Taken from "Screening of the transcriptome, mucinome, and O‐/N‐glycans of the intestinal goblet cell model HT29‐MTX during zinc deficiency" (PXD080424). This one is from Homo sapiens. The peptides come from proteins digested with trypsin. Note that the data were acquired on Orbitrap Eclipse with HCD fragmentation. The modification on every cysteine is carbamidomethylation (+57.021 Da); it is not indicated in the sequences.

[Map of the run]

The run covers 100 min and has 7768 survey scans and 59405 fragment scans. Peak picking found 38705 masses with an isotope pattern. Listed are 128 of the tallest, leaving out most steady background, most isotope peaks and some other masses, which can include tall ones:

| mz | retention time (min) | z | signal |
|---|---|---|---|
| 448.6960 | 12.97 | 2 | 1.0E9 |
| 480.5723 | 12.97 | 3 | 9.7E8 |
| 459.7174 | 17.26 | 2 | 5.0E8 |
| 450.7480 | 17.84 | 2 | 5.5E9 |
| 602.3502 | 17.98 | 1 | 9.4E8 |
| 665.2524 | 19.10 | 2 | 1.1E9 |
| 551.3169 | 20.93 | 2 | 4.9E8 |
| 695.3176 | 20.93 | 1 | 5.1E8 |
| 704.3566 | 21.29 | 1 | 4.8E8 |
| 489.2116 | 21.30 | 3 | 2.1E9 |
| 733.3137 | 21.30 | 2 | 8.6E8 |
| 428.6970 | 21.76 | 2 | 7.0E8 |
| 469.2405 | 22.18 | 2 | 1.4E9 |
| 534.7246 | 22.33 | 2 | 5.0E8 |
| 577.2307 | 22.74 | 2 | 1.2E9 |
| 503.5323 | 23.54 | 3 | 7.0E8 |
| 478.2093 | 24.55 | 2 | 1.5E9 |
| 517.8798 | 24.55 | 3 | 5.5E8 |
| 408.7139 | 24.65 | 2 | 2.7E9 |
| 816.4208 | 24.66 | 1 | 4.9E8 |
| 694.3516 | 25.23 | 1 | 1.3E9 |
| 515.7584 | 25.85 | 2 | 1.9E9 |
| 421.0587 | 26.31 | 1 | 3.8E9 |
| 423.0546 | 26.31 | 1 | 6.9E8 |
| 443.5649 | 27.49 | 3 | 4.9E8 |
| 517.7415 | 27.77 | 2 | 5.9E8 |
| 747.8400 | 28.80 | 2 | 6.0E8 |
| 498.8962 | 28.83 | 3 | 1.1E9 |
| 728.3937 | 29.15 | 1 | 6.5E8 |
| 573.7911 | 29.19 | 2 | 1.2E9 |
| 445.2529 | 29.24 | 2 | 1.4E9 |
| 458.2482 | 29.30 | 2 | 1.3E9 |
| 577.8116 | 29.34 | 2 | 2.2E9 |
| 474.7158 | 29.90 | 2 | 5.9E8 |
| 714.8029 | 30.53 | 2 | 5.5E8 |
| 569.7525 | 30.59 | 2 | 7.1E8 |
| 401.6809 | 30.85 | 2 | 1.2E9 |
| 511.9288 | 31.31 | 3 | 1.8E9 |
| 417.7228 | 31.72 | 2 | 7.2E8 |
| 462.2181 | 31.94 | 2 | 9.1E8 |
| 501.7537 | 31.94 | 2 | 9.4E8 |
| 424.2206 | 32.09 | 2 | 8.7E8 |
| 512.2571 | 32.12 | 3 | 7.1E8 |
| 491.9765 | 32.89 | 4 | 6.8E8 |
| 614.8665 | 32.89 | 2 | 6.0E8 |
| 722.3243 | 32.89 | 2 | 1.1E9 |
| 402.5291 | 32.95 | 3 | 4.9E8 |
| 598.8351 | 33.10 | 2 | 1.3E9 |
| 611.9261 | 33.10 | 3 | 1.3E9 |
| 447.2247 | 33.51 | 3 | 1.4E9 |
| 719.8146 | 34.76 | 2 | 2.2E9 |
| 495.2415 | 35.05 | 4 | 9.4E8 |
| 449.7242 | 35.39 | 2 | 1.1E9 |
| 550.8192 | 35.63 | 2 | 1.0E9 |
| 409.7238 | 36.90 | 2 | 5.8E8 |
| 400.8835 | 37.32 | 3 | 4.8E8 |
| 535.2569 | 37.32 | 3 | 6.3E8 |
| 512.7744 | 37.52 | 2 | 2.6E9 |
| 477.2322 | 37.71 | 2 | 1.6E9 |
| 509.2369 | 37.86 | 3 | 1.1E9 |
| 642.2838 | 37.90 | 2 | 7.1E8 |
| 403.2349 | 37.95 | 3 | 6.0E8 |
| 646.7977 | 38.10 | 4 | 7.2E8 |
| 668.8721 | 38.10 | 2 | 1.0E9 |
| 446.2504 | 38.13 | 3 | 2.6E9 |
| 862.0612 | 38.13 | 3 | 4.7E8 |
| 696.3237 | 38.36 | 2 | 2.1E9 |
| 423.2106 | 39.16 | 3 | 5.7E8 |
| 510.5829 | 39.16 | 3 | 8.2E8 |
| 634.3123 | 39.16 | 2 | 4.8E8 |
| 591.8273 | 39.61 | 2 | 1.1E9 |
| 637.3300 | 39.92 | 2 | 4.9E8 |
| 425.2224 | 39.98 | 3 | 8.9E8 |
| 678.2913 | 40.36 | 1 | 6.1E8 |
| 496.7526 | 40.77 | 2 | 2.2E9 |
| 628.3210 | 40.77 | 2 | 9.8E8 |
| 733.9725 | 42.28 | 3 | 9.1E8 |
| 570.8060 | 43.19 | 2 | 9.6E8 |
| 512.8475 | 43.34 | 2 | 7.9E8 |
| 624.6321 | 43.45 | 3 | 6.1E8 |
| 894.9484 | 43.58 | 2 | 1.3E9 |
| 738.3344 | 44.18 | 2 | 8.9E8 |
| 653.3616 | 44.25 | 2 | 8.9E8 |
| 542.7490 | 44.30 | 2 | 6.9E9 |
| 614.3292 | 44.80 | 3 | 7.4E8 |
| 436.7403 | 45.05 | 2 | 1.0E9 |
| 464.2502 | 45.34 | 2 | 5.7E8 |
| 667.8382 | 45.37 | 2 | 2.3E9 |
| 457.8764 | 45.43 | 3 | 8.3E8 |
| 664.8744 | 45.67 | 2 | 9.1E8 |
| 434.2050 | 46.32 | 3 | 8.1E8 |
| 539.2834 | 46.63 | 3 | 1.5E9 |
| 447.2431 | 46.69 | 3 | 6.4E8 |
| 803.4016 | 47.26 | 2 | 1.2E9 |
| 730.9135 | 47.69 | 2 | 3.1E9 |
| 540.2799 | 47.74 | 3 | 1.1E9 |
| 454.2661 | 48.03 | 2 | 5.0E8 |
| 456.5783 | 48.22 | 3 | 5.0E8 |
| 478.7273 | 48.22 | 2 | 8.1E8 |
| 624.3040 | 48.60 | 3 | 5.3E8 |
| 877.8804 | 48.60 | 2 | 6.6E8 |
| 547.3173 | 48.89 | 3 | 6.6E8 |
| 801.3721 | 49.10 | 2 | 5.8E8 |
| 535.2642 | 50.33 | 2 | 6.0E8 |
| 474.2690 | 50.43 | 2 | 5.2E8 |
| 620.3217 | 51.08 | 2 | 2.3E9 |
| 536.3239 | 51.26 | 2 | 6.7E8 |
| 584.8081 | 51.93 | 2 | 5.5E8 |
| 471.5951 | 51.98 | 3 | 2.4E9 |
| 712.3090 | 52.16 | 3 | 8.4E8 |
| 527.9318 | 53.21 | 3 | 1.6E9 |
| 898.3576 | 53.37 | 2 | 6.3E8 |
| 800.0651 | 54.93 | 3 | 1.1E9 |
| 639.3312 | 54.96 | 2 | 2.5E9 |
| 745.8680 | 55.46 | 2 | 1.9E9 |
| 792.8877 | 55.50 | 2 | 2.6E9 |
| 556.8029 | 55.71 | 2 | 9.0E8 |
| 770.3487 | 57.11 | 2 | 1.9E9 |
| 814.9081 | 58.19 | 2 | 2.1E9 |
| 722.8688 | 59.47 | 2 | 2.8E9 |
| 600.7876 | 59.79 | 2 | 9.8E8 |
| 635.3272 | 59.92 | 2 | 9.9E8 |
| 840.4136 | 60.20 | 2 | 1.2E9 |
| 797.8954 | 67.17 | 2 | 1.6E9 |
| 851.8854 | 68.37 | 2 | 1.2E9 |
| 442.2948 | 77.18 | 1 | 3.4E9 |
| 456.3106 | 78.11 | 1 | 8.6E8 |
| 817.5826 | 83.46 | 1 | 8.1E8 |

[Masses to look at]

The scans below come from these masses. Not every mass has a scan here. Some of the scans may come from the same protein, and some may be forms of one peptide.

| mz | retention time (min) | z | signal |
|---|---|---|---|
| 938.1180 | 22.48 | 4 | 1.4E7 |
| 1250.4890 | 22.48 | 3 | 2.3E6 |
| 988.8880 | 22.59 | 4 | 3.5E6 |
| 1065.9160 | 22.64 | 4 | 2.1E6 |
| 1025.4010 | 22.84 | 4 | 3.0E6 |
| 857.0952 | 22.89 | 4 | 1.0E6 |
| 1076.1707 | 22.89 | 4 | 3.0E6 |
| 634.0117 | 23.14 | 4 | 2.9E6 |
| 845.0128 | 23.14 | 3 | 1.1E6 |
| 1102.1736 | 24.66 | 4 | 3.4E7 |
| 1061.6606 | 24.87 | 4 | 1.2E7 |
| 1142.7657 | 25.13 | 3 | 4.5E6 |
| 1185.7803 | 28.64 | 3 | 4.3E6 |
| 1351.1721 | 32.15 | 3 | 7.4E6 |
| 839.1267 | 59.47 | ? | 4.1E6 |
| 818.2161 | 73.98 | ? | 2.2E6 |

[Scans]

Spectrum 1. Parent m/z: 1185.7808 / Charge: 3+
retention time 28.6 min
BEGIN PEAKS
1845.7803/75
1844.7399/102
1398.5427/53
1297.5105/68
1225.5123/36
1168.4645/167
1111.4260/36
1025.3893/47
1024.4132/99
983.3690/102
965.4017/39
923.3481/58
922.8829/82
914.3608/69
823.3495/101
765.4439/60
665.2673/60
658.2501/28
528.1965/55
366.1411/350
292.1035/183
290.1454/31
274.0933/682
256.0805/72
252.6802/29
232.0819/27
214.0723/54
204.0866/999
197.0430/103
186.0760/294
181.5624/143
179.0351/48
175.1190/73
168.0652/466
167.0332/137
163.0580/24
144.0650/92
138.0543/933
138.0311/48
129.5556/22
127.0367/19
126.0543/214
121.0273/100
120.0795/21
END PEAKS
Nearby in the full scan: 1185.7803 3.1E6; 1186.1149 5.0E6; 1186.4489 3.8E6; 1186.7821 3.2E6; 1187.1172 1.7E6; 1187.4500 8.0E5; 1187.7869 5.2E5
Proposed peptide: FAN(+1710.60)NTEGQCGTCTNDR
Match confidence: high
Source protein: Mucin-5AC (MUC5AC, P98088)
Marked peaks: 120.0795 (imm(F)); 138.0543 (ox HexNAc fragment); 144.0650 (ox HexNAc fragment); 168.0652 (ox HexNAc-2H2O); 175.1190 (y(1)); 186.0760 (ox HexNAc-H2O); 204.0866 (ox HexNAc); 274.0933 (ox NeuAc-H2O); 290.1454 (y(2)); 292.1035 (ox NeuAc); 366.1411 (ox HexHexNAc); 528.1965 (ox Hex2HexNAc); 665.2673 (y(5)); 823.3495 (y(7)); 922.8829 (Y0++); 983.3690 (y(8)); 1024.4132 (Y1++); 1111.4260 (y(9)); 1168.4645 (y(10)); 1398.5427 (y(12)); 1844.7399 (Y0)

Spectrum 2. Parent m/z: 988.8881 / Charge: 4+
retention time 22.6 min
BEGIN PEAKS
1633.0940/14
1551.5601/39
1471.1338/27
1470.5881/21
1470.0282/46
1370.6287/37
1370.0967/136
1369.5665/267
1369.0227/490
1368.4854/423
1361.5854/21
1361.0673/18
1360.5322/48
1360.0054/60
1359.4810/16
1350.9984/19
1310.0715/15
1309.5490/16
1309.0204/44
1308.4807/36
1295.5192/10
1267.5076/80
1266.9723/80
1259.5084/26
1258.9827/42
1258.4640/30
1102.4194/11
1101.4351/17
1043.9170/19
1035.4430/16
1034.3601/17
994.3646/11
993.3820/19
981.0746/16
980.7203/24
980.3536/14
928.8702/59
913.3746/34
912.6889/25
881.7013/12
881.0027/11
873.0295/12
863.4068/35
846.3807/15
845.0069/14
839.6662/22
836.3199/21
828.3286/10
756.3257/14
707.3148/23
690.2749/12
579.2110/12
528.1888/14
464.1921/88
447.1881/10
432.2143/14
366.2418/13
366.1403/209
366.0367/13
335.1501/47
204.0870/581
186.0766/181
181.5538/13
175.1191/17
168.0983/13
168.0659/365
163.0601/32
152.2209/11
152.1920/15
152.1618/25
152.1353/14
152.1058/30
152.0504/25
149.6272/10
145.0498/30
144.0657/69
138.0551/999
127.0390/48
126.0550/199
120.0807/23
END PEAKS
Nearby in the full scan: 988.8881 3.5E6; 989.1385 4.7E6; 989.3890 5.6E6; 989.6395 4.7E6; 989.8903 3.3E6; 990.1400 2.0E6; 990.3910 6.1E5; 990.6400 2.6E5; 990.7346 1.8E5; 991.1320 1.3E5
Proposed peptide: FAN(+1419.50)NTEGQCGTCTNDRKDECR
Match confidence: high
Source protein: Mucin-5AC (MUC5AC, P98088)
Marked peaks: 120.0807 (imm(F)); 138.0551 (ox HexNAc fragment); 144.0657 (ox HexNAc fragment); 168.0659 (ox HexNAc-2H2O); 175.1191 (y(1)); 186.0766 (ox HexNAc-H2O); 204.0870 (ox HexNAc); 335.1501 (y(2)); 366.1403 (ox HexHexNAc); 432.2143 (y(6)++); 464.1921 (y(3)); 528.1888 (ox Hex2HexNAc); 579.2110 (y(4)); 690.2749 (y(5)-NH3); 707.3148 (y(5)); 756.3257 (y(12)++); 836.3199 (y(13)++); 845.0069 (Y0+++); 846.3807 (y(6)-NH3); 863.4068 (y(6)); 912.6889 (Y1+++); 928.8702 (y(15)++); 993.3820 (y(16)++); 1035.4430 (b(18)++); 1043.9170 (y(17)++)

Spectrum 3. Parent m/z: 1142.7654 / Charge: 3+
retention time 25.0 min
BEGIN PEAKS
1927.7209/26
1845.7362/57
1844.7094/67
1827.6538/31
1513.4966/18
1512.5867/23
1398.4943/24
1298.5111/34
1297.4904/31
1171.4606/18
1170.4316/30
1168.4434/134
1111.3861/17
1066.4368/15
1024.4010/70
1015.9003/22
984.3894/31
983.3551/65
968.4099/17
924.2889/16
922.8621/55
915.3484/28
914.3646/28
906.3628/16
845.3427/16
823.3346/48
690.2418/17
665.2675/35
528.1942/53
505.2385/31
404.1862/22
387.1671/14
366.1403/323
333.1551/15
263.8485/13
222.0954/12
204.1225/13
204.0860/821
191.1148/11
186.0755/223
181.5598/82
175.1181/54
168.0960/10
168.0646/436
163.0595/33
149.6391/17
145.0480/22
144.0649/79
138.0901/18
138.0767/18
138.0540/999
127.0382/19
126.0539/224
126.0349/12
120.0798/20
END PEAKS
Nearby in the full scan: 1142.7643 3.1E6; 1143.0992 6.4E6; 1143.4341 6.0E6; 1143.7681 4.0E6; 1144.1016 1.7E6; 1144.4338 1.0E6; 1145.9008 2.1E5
Proposed peptide: FAN(+1581.56)NTEGQCGTCTNDR
Match confidence: high
Source protein: Mucin-5AC (MUC5AC, P98088)
Marked peaks: 120.0798 (imm(F)); 138.0540 (ox HexNAc fragment); 144.0649 (ox HexNAc fragment); 168.0646 (ox HexNAc-2H2O); 175.1181 (y(1)); 186.0755 (ox HexNAc-H2O); 191.1148 (a(2)); 204.0860 (ox HexNAc); 333.1551 (b(3)); 366.1403 (ox HexHexNAc); 387.1671 (y(3)-NH3); 404.1862 (y(3)); 505.2385 (y(4)); 528.1942 (ox Hex2HexNAc); 665.2675 (y(5)); 823.3346 (y(7)); 845.3427 (b(8)-NH3); 922.8621 (Y0++); 983.3551 (y(8)); 1024.4010 (Y1++); 1168.4434 (y(10)); 1297.4904 (y(11)); 1512.5867 (y(13)); 1844.7094 (Y0)

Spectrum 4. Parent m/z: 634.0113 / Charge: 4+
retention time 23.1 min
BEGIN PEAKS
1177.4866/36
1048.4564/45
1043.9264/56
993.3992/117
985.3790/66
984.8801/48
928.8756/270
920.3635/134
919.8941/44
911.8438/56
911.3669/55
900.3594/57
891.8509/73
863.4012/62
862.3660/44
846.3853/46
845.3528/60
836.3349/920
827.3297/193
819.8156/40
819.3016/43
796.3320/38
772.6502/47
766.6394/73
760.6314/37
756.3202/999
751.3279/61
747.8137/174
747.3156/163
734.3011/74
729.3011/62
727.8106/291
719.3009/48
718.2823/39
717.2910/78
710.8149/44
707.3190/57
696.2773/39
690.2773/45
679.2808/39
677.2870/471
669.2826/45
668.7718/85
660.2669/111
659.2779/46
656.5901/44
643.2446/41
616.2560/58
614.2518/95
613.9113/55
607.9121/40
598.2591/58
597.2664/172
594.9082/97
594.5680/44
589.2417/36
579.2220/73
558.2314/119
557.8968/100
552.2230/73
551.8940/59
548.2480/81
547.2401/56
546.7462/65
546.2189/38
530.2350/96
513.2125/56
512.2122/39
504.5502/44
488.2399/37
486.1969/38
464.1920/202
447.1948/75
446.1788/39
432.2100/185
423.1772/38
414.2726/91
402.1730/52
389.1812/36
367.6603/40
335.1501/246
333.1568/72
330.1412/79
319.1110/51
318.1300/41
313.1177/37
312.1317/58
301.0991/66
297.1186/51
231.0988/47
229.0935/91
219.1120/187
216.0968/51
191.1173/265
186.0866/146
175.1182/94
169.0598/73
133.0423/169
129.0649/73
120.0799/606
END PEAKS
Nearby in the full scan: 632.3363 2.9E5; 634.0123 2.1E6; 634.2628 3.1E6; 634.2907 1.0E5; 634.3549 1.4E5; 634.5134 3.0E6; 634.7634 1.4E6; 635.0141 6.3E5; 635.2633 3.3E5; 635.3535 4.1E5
Proposed peptide: FANNTEGQCGTCTNDRKDECR
Match confidence: very high
Source protein: Mucin-5AC (MUC5AC, P98088)
Marked peaks: 120.0799 (imm(F)); 133.0423 (imm(C(cam))); 175.1182 (y(1)); 186.0866 (int(AN)); 191.1173 (a(2)); 216.0968 (int(NT)); 219.1120 (b(2)); 229.0935 (int(NN)); 231.0988 (int(TE)); 312.1317 (int(NNT-H2O)); 330.1412 (int(NNT)); 333.1568 (b(3)); 335.1501 (y(2)); 432.2100 (y(6)++); 446.1788 (y(3)-H2O); 447.1948 (b(4)); 464.1920 (y(3)); 504.5502 (y(12)+++); 530.2350 (b(5)-H2O); 546.7462 (y(8)++); 548.2480 (b(5)); 557.8968 (y(13)+++); 558.2314 (y(13)+++ 13C); 579.2220 (y(4)); 597.2664 (y(9)++); 659.2779 (b(6)-H2O); 660.2669 (b(6)-NH3); 668.7718 (y(10)-NH3++); 677.2870 (b(6)); 690.2773 (y(5)-NH3); 696.2773 (y(17)+++); 707.3190 (y(5)); 717.2910 (b(7)-NH3); 719.3009 (y(11)-NH3++); 727.8106 (y(11)++); 734.3011 (b(7)); 747.3156 (y(12)-H2O++); 747.8137 (y(12)-NH3++); 756.3202 (y(12)++); 827.3297 (y(13)-H2O++); 836.3349 (y(13)++); 845.3528 (b(8)-NH3); 846.3853 (y(6)-NH3); 862.3660 (b(8)); 863.4012 (y(6)); 891.8509 (y(14)-NH3++); 900.3594 (y(14)++); 920.3635 (y(15)-NH3++); 928.8756 (y(15)++); 984.8801 (y(16)-NH3++); 985.3790 (y(16)-NH3++ 13C); 993.3992 (y(16)++); 1043.9264 (y(17)++)

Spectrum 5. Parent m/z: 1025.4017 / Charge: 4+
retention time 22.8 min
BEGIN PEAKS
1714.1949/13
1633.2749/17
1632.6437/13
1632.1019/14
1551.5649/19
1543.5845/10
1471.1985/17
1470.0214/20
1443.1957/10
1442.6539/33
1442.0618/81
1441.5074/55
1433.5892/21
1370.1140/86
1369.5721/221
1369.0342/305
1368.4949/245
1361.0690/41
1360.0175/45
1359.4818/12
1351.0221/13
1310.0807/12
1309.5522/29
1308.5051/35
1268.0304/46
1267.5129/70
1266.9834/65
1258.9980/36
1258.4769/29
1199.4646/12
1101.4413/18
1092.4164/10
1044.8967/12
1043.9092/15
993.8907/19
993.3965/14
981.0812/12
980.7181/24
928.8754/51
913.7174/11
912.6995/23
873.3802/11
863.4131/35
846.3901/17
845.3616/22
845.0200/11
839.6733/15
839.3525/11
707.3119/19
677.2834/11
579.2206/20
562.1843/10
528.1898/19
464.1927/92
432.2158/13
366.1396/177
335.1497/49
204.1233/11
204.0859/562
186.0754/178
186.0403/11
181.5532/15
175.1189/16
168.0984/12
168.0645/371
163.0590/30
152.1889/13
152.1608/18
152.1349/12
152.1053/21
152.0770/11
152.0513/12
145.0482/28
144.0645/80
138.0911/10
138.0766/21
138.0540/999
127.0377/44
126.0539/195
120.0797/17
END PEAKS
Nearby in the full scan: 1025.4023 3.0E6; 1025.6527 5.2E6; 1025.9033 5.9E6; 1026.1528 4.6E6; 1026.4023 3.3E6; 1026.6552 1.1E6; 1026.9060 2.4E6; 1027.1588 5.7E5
Proposed peptide: FANNTEGQCGTCTNDRKDECR, glycosylated (about 1566 Da of glycan, composition uncertain)
Match confidence: high
Source protein: Mucin-5AC (MUC5AC, P98088)
Marked peaks: 120.0797 (imm(F)); 138.0540 (ox HexNAc fragment); 144.0645 (ox HexNAc fragment); 168.0645 (ox HexNAc-2H2O); 175.1189 (y(1)); 186.0754 (ox HexNAc-H2O); 204.0859 (ox HexNAc); 335.1497 (y(2)); 366.1396 (ox HexHexNAc); 432.2158 (y(6)++); 464.1927 (y(3)); 528.1898 (ox Hex2HexNAc); 562.1843 (y(4)-NH3); 579.2206 (y(4)); 677.2834 (b(6)); 707.3119 (y(5)); 845.0200 (Y0+++); 845.3616 (Y0+++ 13C); 846.3901 (y(6)-NH3); 863.4131 (y(6)); 912.6995 (Y1+++); 928.8754 (y(15)++); 993.3965 (y(16)++); 993.8907 (y(16)++ 13C); 1043.9092 (y(17)++); 1092.4164 (y(18)-NH3++)

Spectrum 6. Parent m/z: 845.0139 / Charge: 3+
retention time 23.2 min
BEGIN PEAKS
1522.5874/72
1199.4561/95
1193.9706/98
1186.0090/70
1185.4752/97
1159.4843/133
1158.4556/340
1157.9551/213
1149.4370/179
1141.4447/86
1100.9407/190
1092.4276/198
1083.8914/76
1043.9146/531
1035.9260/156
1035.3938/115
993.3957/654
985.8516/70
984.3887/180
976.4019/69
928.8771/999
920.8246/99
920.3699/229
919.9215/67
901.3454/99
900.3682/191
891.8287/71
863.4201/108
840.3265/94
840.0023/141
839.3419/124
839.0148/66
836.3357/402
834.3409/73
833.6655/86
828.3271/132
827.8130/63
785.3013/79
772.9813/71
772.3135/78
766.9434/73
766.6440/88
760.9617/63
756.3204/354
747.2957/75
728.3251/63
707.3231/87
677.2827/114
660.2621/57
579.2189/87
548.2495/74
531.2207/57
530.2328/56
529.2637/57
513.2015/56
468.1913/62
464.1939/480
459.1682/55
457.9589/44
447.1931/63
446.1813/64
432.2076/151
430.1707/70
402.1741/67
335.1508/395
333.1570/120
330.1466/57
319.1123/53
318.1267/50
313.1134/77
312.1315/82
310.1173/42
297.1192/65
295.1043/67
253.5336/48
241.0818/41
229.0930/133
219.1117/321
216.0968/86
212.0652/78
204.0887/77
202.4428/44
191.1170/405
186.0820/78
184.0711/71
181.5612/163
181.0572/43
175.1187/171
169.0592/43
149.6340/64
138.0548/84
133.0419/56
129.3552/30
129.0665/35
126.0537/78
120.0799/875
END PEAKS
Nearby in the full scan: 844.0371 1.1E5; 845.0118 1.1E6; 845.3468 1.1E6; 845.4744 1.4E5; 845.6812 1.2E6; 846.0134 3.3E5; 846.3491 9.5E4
The same neutral mass as scan 4, at another charge and at about the same time. Shared peaks include that scan's y(6), y(6)++, y(12)++, y(13)++, y(14)++, y(15)++, y(16)++ and y(17)++.
Proposed peptide: FANNTEGQCGTCTNDRKDECR
Match confidence: very high
Source protein: Mucin-5AC (MUC5AC, P98088)
Marked peaks: 120.0799 (imm(F)); 133.0419 (imm(C(cam))); 175.1187 (y(1)); 191.1170 (a(2)); 216.0968 (int(NT)); 219.1117 (b(2)); 229.0930 (int(NN)); 318.1267 (y(2)-NH3); 333.1570 (b(3)); 335.1508 (y(2)); 430.1707 (b(4)-NH3); 432.2076 (y(6)++); 446.1813 (y(3)-H2O); 447.1931 (b(4)); 464.1939 (y(3)); 530.2328 (b(5)-H2O); 531.2207 (b(5)-NH3); 548.2495 (b(5)); 579.2189 (y(4)); 660.2621 (b(6)-NH3); 677.2827 (b(6)); 707.3231 (y(5)); 756.3204 (y(12)++); 772.3135 (y(19)+++); 827.8130 (y(13)-NH3++); 836.3357 (y(13)++); 839.0148 (precursor-H2O+++); 839.3419 (precursor-NH3+++); 863.4201 (y(6)); 900.3682 (y(14)++); 920.3699 (y(15)-NH3++); 928.8771 (y(15)++); 984.3887 (y(16)-H2O++); 993.3957 (y(16)++); 1035.3938 (y(17)-NH3++); 1043.9146 (y(17)++); 1092.4276 (y(18)-NH3++); 1100.9407 (y(18)++); 1149.4370 (y(19)-NH3++); 1157.9551 (y(19)++); 1158.4556 (y(19)++ 13C)

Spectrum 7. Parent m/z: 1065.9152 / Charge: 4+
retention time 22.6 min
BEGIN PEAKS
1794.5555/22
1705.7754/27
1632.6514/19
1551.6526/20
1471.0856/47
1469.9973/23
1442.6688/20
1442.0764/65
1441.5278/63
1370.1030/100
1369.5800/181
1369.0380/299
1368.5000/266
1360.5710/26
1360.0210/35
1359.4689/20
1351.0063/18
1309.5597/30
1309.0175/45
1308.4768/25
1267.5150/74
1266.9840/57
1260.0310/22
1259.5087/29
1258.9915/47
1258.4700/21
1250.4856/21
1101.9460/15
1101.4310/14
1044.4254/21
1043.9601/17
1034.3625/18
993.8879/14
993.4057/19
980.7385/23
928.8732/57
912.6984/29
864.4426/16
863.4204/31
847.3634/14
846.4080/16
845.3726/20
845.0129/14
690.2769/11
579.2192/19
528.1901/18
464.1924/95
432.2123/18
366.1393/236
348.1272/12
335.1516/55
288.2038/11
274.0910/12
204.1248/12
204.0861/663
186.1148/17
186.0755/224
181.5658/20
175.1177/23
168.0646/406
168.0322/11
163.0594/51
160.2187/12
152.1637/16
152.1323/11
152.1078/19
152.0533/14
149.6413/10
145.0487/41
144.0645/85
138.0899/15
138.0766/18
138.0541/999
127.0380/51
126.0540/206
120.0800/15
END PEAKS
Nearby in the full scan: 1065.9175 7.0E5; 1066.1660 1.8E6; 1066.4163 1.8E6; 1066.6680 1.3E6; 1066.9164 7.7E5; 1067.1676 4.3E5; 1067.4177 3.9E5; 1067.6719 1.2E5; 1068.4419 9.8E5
Proposed peptide: FANNTEGQCGTCTNDRKDECR, glycosylated (about 1728 Da of glycan, composition uncertain)
Match confidence: high
Source protein: Mucin-5AC (MUC5AC, P98088)
Marked peaks: 120.0800 (imm(F)); 138.0541 (ox HexNAc fragment); 144.0645 (ox HexNAc fragment); 168.0646 (ox HexNAc-2H2O); 175.1177 (y(1)); 186.0755 (ox HexNAc-H2O); 204.0861 (ox HexNAc); 335.1516 (y(2)); 366.1393 (ox HexHexNAc); 432.2123 (y(6)++); 464.1924 (y(3)); 528.1901 (ox Hex2HexNAc); 579.2192 (y(4)); 690.2769 (y(5)-NH3); 845.0129 (Y0+++); 863.4204 (y(6)); 912.6984 (Y1+++); 928.8732 (y(15)++); 993.4057 (y(16)++); 1441.5278 (b(13))

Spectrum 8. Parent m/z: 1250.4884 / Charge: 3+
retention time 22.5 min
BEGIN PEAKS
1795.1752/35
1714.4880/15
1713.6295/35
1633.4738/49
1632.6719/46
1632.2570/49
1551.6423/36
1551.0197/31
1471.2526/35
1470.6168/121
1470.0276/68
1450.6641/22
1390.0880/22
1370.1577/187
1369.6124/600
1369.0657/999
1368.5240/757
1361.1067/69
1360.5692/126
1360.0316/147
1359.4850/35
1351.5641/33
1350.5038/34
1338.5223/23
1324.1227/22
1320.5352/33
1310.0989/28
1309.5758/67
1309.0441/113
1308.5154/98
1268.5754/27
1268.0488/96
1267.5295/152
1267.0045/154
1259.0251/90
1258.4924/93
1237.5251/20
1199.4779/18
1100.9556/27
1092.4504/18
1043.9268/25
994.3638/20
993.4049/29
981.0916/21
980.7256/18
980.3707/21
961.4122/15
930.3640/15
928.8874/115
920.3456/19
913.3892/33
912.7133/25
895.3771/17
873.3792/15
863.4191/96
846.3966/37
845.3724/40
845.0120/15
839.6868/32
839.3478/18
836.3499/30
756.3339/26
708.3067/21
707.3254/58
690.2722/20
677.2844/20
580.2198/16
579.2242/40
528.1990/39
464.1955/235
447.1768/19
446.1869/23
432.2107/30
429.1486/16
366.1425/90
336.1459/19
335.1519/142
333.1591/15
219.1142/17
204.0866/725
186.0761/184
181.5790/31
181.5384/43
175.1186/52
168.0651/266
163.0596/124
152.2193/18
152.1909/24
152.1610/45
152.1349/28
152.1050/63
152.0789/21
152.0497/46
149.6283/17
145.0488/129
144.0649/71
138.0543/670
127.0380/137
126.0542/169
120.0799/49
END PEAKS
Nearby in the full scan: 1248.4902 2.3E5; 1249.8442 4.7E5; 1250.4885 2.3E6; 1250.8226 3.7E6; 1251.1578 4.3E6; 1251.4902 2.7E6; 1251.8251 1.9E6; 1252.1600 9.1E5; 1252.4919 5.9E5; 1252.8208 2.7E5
Proposed peptide: FAN(+1216.42)NTEGQCGTCTNDRKDECR
Match confidence: high
Source protein: Mucin-5AC (MUC5AC, P98088)
Marked peaks: 120.0799 (imm(F)); 138.0543 (ox HexNAc fragment); 144.0649 (ox HexNAc fragment); 168.0651 (ox HexNAc-2H2O); 175.1186 (y(1)); 186.0761 (ox HexNAc-H2O); 204.0866 (ox HexNAc); 219.1142 (b(2)); 333.1591 (b(3)); 335.1519 (y(2)); 366.1425 (ox HexHexNAc); 432.2107 (y(6)++); 446.1869 (y(3)-H2O); 464.1955 (y(3)); 528.1990 (ox Hex2HexNAc); 579.2242 (y(4)); 677.2844 (b(6)); 707.3254 (y(5)); 756.3339 (y(12)++); 836.3499 (y(13)++); 845.0120 (Y0+++); 846.3966 (y(6)-NH3); 863.4191 (y(6)); 912.7133 (Y1+++); 920.3456 (y(15)-NH3++); 928.8874 (y(15)++); 961.4122 (y(7)-NH3); 993.4049 (y(16)++); 1043.9268 (y(17)++); 1100.9556 (y(18)++); 1267.0045 (Y0++)

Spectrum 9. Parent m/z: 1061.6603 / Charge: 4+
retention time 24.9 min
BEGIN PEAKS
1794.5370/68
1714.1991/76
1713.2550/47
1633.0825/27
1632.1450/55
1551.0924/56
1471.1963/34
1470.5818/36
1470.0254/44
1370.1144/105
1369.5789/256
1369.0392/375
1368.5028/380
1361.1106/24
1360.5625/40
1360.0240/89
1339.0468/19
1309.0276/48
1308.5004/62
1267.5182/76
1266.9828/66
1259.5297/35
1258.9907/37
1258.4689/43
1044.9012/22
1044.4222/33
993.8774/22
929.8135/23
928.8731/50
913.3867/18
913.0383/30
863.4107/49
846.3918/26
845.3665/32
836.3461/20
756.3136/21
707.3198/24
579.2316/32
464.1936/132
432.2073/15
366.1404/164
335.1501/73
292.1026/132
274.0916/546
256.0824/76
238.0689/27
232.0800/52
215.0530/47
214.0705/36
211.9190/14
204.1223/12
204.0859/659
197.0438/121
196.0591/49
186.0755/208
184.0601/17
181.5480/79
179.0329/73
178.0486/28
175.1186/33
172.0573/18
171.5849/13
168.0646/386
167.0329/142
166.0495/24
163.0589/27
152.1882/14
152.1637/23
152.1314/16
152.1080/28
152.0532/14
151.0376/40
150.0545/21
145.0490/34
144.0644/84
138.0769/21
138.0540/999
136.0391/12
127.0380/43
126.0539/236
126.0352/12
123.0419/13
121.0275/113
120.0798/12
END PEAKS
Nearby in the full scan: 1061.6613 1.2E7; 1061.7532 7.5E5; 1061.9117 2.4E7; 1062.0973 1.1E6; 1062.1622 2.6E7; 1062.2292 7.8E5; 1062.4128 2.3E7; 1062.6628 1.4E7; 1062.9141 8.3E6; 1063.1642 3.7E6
Proposed peptide: FAN(+1710.60)NTEGQCGTCTNDRKDECR
Match confidence: high
Source protein: Mucin-5AC (MUC5AC, P98088)
Marked peaks: 120.0798 (imm(F)); 138.0540 (ox HexNAc fragment); 144.0644 (ox HexNAc fragment); 168.0646 (ox HexNAc-2H2O); 175.1186 (y(1)); 186.0755 (ox HexNAc-H2O); 204.0859 (ox HexNAc); 274.0916 (ox NeuAc-H2O); 292.1026 (ox NeuAc); 335.1501 (y(2)); 366.1404 (ox HexHexNAc); 432.2073 (y(6)++); 464.1936 (y(3)); 707.3198 (y(5)); 756.3136 (y(12)++); 836.3461 (y(13)++); 846.3918 (y(6)-NH3); 863.4107 (y(6)); 928.8731 (y(15)++); 1551.0924 (Y3++); 1632.1450 (Y4++)

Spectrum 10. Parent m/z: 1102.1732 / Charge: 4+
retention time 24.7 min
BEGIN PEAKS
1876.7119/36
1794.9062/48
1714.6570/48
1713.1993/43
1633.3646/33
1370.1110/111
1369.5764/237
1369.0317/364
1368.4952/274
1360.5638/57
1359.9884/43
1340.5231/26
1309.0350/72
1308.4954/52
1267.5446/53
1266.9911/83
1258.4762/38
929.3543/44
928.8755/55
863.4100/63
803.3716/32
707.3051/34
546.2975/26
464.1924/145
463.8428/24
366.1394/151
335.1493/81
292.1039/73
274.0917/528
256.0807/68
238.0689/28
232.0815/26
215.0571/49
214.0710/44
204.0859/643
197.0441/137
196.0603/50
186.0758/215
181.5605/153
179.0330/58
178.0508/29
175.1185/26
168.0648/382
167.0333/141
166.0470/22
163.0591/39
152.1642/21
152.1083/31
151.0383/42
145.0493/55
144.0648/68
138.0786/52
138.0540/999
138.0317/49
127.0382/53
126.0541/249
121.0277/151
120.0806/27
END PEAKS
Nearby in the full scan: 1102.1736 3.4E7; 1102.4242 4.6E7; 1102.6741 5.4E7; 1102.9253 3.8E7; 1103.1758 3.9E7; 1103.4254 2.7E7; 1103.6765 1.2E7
Proposed peptide: no confident match

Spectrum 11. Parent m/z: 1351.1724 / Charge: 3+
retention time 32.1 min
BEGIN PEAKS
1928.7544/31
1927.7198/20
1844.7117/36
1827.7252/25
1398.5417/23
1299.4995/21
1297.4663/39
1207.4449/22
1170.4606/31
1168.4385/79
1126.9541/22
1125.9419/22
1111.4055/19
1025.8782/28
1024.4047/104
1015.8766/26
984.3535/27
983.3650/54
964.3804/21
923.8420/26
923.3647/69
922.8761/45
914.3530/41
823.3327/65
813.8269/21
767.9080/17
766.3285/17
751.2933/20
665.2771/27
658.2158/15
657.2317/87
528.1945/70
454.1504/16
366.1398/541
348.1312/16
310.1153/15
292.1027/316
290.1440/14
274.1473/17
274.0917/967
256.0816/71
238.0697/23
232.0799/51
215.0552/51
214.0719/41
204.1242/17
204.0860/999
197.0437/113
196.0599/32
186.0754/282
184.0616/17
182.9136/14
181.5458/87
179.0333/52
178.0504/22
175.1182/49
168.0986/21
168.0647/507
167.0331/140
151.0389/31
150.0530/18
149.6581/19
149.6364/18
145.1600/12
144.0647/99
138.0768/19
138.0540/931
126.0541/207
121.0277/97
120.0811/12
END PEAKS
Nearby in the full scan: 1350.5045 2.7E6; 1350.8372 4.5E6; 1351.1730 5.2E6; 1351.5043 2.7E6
Proposed peptide: FAN(+2204.77)NTEGQCGTCTNDR at M+2
Match confidence: high
Source protein: Mucin-5AC (MUC5AC, P98088)
Marked peaks: 120.0811 (imm(F)); 138.0540 (ox HexNAc fragment); 144.0647 (ox HexNAc fragment); 168.0647 (ox HexNAc-2H2O); 175.1182 (y(1)); 186.0754 (ox HexNAc-H2O); 204.0860 (ox HexNAc); 274.0917 (ox NeuAc-H2O); 290.1440 (y(2)); 292.1027 (ox NeuAc); 366.1398 (ox HexHexNAc); 528.1945 (ox Hex2HexNAc); 657.2317 (ox HexHexNAcNeuAc); 665.2771 (y(5)); 766.3285 (y(6)); 813.8269 (y(14)++); 823.3327 (y(7)); 922.8761 (Y0++); 983.3650 (y(8)); 1024.4047 (Y1++); 1111.4055 (y(9)); 1125.9419 (Y2++); 1168.4385 (y(10)); 1297.4663 (y(11)); 1398.5417 (y(12)); 1844.7117 (Y0)

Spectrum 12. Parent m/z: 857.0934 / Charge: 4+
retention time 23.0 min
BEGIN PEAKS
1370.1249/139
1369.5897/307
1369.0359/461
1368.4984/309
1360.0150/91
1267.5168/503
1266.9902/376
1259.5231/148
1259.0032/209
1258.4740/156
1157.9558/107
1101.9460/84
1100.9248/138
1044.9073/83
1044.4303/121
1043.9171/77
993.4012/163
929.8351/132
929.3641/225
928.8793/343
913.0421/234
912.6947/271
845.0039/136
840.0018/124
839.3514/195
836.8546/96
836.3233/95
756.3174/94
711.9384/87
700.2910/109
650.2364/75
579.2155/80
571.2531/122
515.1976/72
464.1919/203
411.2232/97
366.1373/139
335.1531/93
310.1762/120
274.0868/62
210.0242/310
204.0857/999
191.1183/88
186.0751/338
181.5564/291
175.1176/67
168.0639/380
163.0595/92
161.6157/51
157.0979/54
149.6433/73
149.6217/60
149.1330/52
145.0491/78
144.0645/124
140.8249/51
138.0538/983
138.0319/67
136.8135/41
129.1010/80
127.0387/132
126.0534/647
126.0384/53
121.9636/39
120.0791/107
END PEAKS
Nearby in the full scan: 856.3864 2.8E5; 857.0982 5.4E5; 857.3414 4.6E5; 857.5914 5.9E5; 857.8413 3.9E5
Proposed peptide: FAN(+892.32)NTEGQCGTCTNDRKDECR
Match confidence: high
Source protein: Mucin-5AC (MUC5AC, P98088)
Marked peaks: 120.0791 (imm(F)); 138.0538 (ox HexNAc fragment); 144.0645 (ox HexNAc fragment); 168.0639 (ox HexNAc-2H2O); 175.1176 (y(1)); 186.0751 (ox HexNAc-H2O); 191.1183 (a(2)); 204.0857 (ox HexNAc); 335.1531 (y(2)); 366.1373 (ox HexHexNAc); 464.1919 (y(3)); 579.2155 (y(4)); 756.3174 (y(12)++); 836.3233 (y(13)++); 845.0039 (Y0+++); 912.6947 (Y1+++); 928.8793 (y(15)++); 993.4012 (y(16)++); 1043.9171 (y(17)++); 1100.9248 (y(18)++); 1157.9558 (y(19)++)

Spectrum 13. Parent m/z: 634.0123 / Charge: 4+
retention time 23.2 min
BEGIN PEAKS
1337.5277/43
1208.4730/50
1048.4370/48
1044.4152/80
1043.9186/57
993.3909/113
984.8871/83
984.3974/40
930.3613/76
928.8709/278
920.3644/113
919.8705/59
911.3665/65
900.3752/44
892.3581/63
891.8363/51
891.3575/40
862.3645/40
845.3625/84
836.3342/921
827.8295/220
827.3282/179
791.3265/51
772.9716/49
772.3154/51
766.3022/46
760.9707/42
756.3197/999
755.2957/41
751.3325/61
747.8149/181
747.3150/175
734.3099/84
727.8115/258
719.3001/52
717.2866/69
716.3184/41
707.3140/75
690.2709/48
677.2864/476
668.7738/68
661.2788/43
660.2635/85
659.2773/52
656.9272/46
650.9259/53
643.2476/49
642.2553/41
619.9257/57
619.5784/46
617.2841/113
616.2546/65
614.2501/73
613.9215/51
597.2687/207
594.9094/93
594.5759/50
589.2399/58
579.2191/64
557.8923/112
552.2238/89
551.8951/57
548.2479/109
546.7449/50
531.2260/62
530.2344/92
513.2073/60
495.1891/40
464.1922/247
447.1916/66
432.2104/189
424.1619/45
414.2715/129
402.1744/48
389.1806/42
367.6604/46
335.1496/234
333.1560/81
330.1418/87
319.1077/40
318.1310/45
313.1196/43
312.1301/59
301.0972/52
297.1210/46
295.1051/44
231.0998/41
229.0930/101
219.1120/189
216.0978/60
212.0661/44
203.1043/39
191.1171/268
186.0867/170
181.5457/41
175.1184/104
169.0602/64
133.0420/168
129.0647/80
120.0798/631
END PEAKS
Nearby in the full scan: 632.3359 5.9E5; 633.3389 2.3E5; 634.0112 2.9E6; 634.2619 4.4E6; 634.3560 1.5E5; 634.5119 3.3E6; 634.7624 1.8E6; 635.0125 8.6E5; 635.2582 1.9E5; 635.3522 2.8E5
Same neutral mass as scan 6, at another charge and at about the same time. The peaks in common include scan 6's y(6)++, y(12)++, y(13)++, y(14)++, y(15)++, y(16)++, y(17)++ and y(19)+++.
Proposed peptide: FANNTEGQCGTCTNDRKDECR
Match confidence: very high
Source protein: Mucin-5AC (MUC5AC, P98088)
Marked peaks: 120.0798 (imm(F)); 133.0420 (imm(C(cam))); 175.1184 (y(1)); 186.0867 (int(AN)); 191.1171 (a(2)); 216.0978 (int(NT)); 219.1120 (b(2)); 229.0930 (int(NN)); 301.0972 (int(CGT-H2O)); 312.1301 (int(NNT-H2O)); 319.1077 (int(CGT)); 330.1418 (int(NNT)); 333.1560 (b(3)); 335.1496 (y(2)); 432.2104 (y(6)++); 447.1916 (b(4)); 464.1922 (y(3)); 530.2344 (b(5)-H2O); 531.2260 (b(5)-NH3); 546.7449 (y(8)++); 548.2479 (b(5)); 557.8923 (y(13)+++); 579.2191 (y(4)); 597.2687 (y(9)++); 619.5784 (y(15)+++); 659.2773 (b(6)-H2O); 660.2635 (b(6)-NH3); 668.7738 (y(10)-NH3++); 677.2864 (b(6)); 707.3140 (y(5)); 717.2866 (b(7)-NH3); 719.3001 (y(11)-NH3++); 727.8115 (y(11)++); 734.3099 (b(7)); 747.3150 (y(12)-H2O++); 747.8149 (y(12)-NH3++); 756.3197 (y(12)++); 772.3154 (y(19)+++); 827.3282 (y(13)-H2O++); 827.8295 (y(13)-NH3++); 836.3342 (y(13)++); 862.3645 (b(8)); 891.3575 (y(14)-H2O++); 900.3752 (y(14)++); 919.8705 (y(15)-H2O++); 920.3644 (y(15)-NH3++); 928.8709 (y(15)++); 984.3974 (y(16)-H2O++); 984.8871 (y(16)-NH3++); 993.3909 (y(16)++); 1043.9186 (y(17)++); 1044.4152 (y(17)++ 13C)

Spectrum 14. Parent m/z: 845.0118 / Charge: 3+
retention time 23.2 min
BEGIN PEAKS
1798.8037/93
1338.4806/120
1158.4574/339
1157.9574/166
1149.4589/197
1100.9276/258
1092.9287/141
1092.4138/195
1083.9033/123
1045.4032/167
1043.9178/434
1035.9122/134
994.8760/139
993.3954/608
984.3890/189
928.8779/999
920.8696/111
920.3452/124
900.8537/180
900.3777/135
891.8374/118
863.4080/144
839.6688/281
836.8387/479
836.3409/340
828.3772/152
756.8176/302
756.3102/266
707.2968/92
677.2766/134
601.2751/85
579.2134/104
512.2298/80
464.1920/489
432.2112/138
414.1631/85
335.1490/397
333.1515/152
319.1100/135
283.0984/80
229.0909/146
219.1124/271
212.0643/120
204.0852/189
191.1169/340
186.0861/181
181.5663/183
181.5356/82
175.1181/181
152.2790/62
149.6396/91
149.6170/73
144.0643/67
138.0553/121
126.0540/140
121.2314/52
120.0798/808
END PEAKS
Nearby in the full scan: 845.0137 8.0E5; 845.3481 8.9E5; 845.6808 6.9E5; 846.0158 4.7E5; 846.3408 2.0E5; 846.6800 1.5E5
The same neutral mass as scan 4, at another charge and at about the same time. The peaks in common include scan 4's y(6), y(6)++, y(12)++, y(13)++, y(14)++, y(15)++, y(16)++ and y(17)++.
Proposed peptide: FANNTEGQCGTCTNDRKDECR
Match confidence: very high
Source protein: Mucin-5AC (MUC5AC, P98088)
Marked peaks: 120.0798 (imm(F)); 175.1181 (y(1)); 186.0861 (int(AN)); 191.1169 (a(2)); 219.1124 (b(2)); 229.0909 (int(NN)); 333.1515 (b(3)); 335.1490 (y(2)); 432.2112 (y(6)++); 464.1920 (y(3)); 579.2134 (y(4)); 677.2766 (b(6)); 756.3102 (y(12)++); 756.8176 (y(12)++ 13C); 836.3409 (y(13)++); 836.8387 (y(13)++ 13C); 863.4080 (y(6)); 891.8374 (y(14)-NH3++); 900.3777 (y(14)++); 920.3452 (y(15)-NH3++); 928.8779 (y(15)++); 984.3890 (y(16)-H2O++); 993.3954 (y(16)++); 1043.9178 (y(17)++); 1092.4138 (y(18)-NH3++); 1100.9276 (y(18)++); 1149.4589 (y(19)-NH3++); 1157.9574 (y(19)++); 1158.4574 (y(19)++ 13C)

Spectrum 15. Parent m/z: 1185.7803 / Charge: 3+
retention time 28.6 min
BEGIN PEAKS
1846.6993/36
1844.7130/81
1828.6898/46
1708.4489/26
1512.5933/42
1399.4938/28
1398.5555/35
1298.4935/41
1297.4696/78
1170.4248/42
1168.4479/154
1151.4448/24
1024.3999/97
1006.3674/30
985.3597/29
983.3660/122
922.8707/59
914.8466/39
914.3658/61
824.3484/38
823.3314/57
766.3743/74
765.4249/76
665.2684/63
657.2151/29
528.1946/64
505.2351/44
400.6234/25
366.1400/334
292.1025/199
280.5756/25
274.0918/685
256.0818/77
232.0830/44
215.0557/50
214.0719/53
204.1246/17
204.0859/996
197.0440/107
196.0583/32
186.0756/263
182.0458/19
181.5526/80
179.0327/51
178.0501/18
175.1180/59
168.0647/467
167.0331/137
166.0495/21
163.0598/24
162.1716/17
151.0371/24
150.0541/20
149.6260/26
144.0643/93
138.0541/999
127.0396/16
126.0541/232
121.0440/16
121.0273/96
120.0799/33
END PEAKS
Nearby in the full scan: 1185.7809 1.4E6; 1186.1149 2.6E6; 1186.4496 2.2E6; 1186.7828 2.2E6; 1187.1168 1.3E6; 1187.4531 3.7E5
Proposed peptide: FAN(+1710.60)NTEGQCGTCTNDR
Match confidence: high
Source protein: Mucin-5AC (MUC5AC, P98088)
Marked peaks: 120.0799 (imm(F)); 138.0541 (ox HexNAc fragment); 144.0643 (ox HexNAc fragment); 168.0647 (ox HexNAc-2H2O); 175.1180 (y(1)); 186.0756 (ox HexNAc-H2O); 204.0859 (ox HexNAc); 274.0918 (ox NeuAc-H2O); 292.1025 (ox NeuAc); 366.1400 (ox HexHexNAc); 505.2351 (y(4)); 528.1946 (ox Hex2HexNAc); 665.2684 (y(5)); 823.3314 (y(7)); 922.8707 (Y0++); 983.3660 (y(8)); 1024.3999 (Y1++); 1168.4479 (y(10)); 1297.4696 (y(11)); 1398.5555 (y(12)); 1512.5933 (y(13)); 1844.7130 (Y0)

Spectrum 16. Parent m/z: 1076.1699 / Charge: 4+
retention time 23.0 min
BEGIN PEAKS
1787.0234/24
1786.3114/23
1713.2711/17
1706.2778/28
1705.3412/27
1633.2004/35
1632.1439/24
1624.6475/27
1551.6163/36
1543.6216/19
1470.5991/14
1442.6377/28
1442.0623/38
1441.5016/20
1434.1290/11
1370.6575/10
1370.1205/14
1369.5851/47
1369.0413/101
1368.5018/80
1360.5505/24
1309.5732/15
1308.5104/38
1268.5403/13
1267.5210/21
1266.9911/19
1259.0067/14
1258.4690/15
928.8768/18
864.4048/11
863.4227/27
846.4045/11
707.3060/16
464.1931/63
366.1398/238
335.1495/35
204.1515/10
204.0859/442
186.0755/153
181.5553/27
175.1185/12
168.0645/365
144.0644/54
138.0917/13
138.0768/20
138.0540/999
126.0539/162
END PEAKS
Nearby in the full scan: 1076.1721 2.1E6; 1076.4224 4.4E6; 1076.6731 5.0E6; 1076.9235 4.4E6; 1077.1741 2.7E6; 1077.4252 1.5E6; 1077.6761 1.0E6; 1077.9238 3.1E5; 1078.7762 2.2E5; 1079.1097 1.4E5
Proposed peptide: not identified

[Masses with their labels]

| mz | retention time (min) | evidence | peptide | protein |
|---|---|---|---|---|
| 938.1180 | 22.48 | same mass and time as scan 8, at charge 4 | FAN(+1216.42)NTEGQCGTCTNDRKDECR | MUC5AC |
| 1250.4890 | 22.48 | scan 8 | FAN(+1216.42)NTEGQCGTCTNDRKDECR | MUC5AC |
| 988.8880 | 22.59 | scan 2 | FAN(+1419.50)NTEGQCGTCTNDRKDECR | MUC5AC |
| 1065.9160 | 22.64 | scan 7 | FANNTEGQCGTCTNDRKDECR plus an N-glycan near 1728 Da; its composition is open | MUC5AC |
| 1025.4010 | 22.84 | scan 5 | FANNTEGQCGTCTNDRKDECR with an N-glycan of about 1566 Da, composition not settled | MUC5AC |
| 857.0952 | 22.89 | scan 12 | FAN(+892.32)NTEGQCGTCTNDRKDECR | MUC5AC |
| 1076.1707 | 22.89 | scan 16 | unlabelled | - |
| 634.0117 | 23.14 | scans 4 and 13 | FANNTEGQCGTCTNDRKDECR | MUC5AC |
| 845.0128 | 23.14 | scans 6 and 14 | FANNTEGQCGTCTNDRKDECR | MUC5AC |
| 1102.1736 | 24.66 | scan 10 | unlabelled | - |
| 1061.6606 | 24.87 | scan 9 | FAN(+1710.60)NTEGQCGTCTNDRKDECR | MUC5AC |
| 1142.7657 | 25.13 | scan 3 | FAN(+1581.56)NTEGQCGTCTNDR | MUC5AC |
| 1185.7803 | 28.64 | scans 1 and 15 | FAN(+1710.60)NTEGQCGTCTNDR | MUC5AC |
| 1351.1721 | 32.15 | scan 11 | FAN(+2204.77)NTEGQCGTCTNDR at M+2 | MUC5AC |
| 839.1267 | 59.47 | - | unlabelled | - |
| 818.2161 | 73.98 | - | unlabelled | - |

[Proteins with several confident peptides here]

- Scans 1, 2, 3, 4, 5, 6, 7, 8, 9, 11, 12, 13, 14 and 15: 2 peptides of Mucin-5AC (MUC5AC, P98088). These scans cover residues 5055-5075 of its 5654 residues.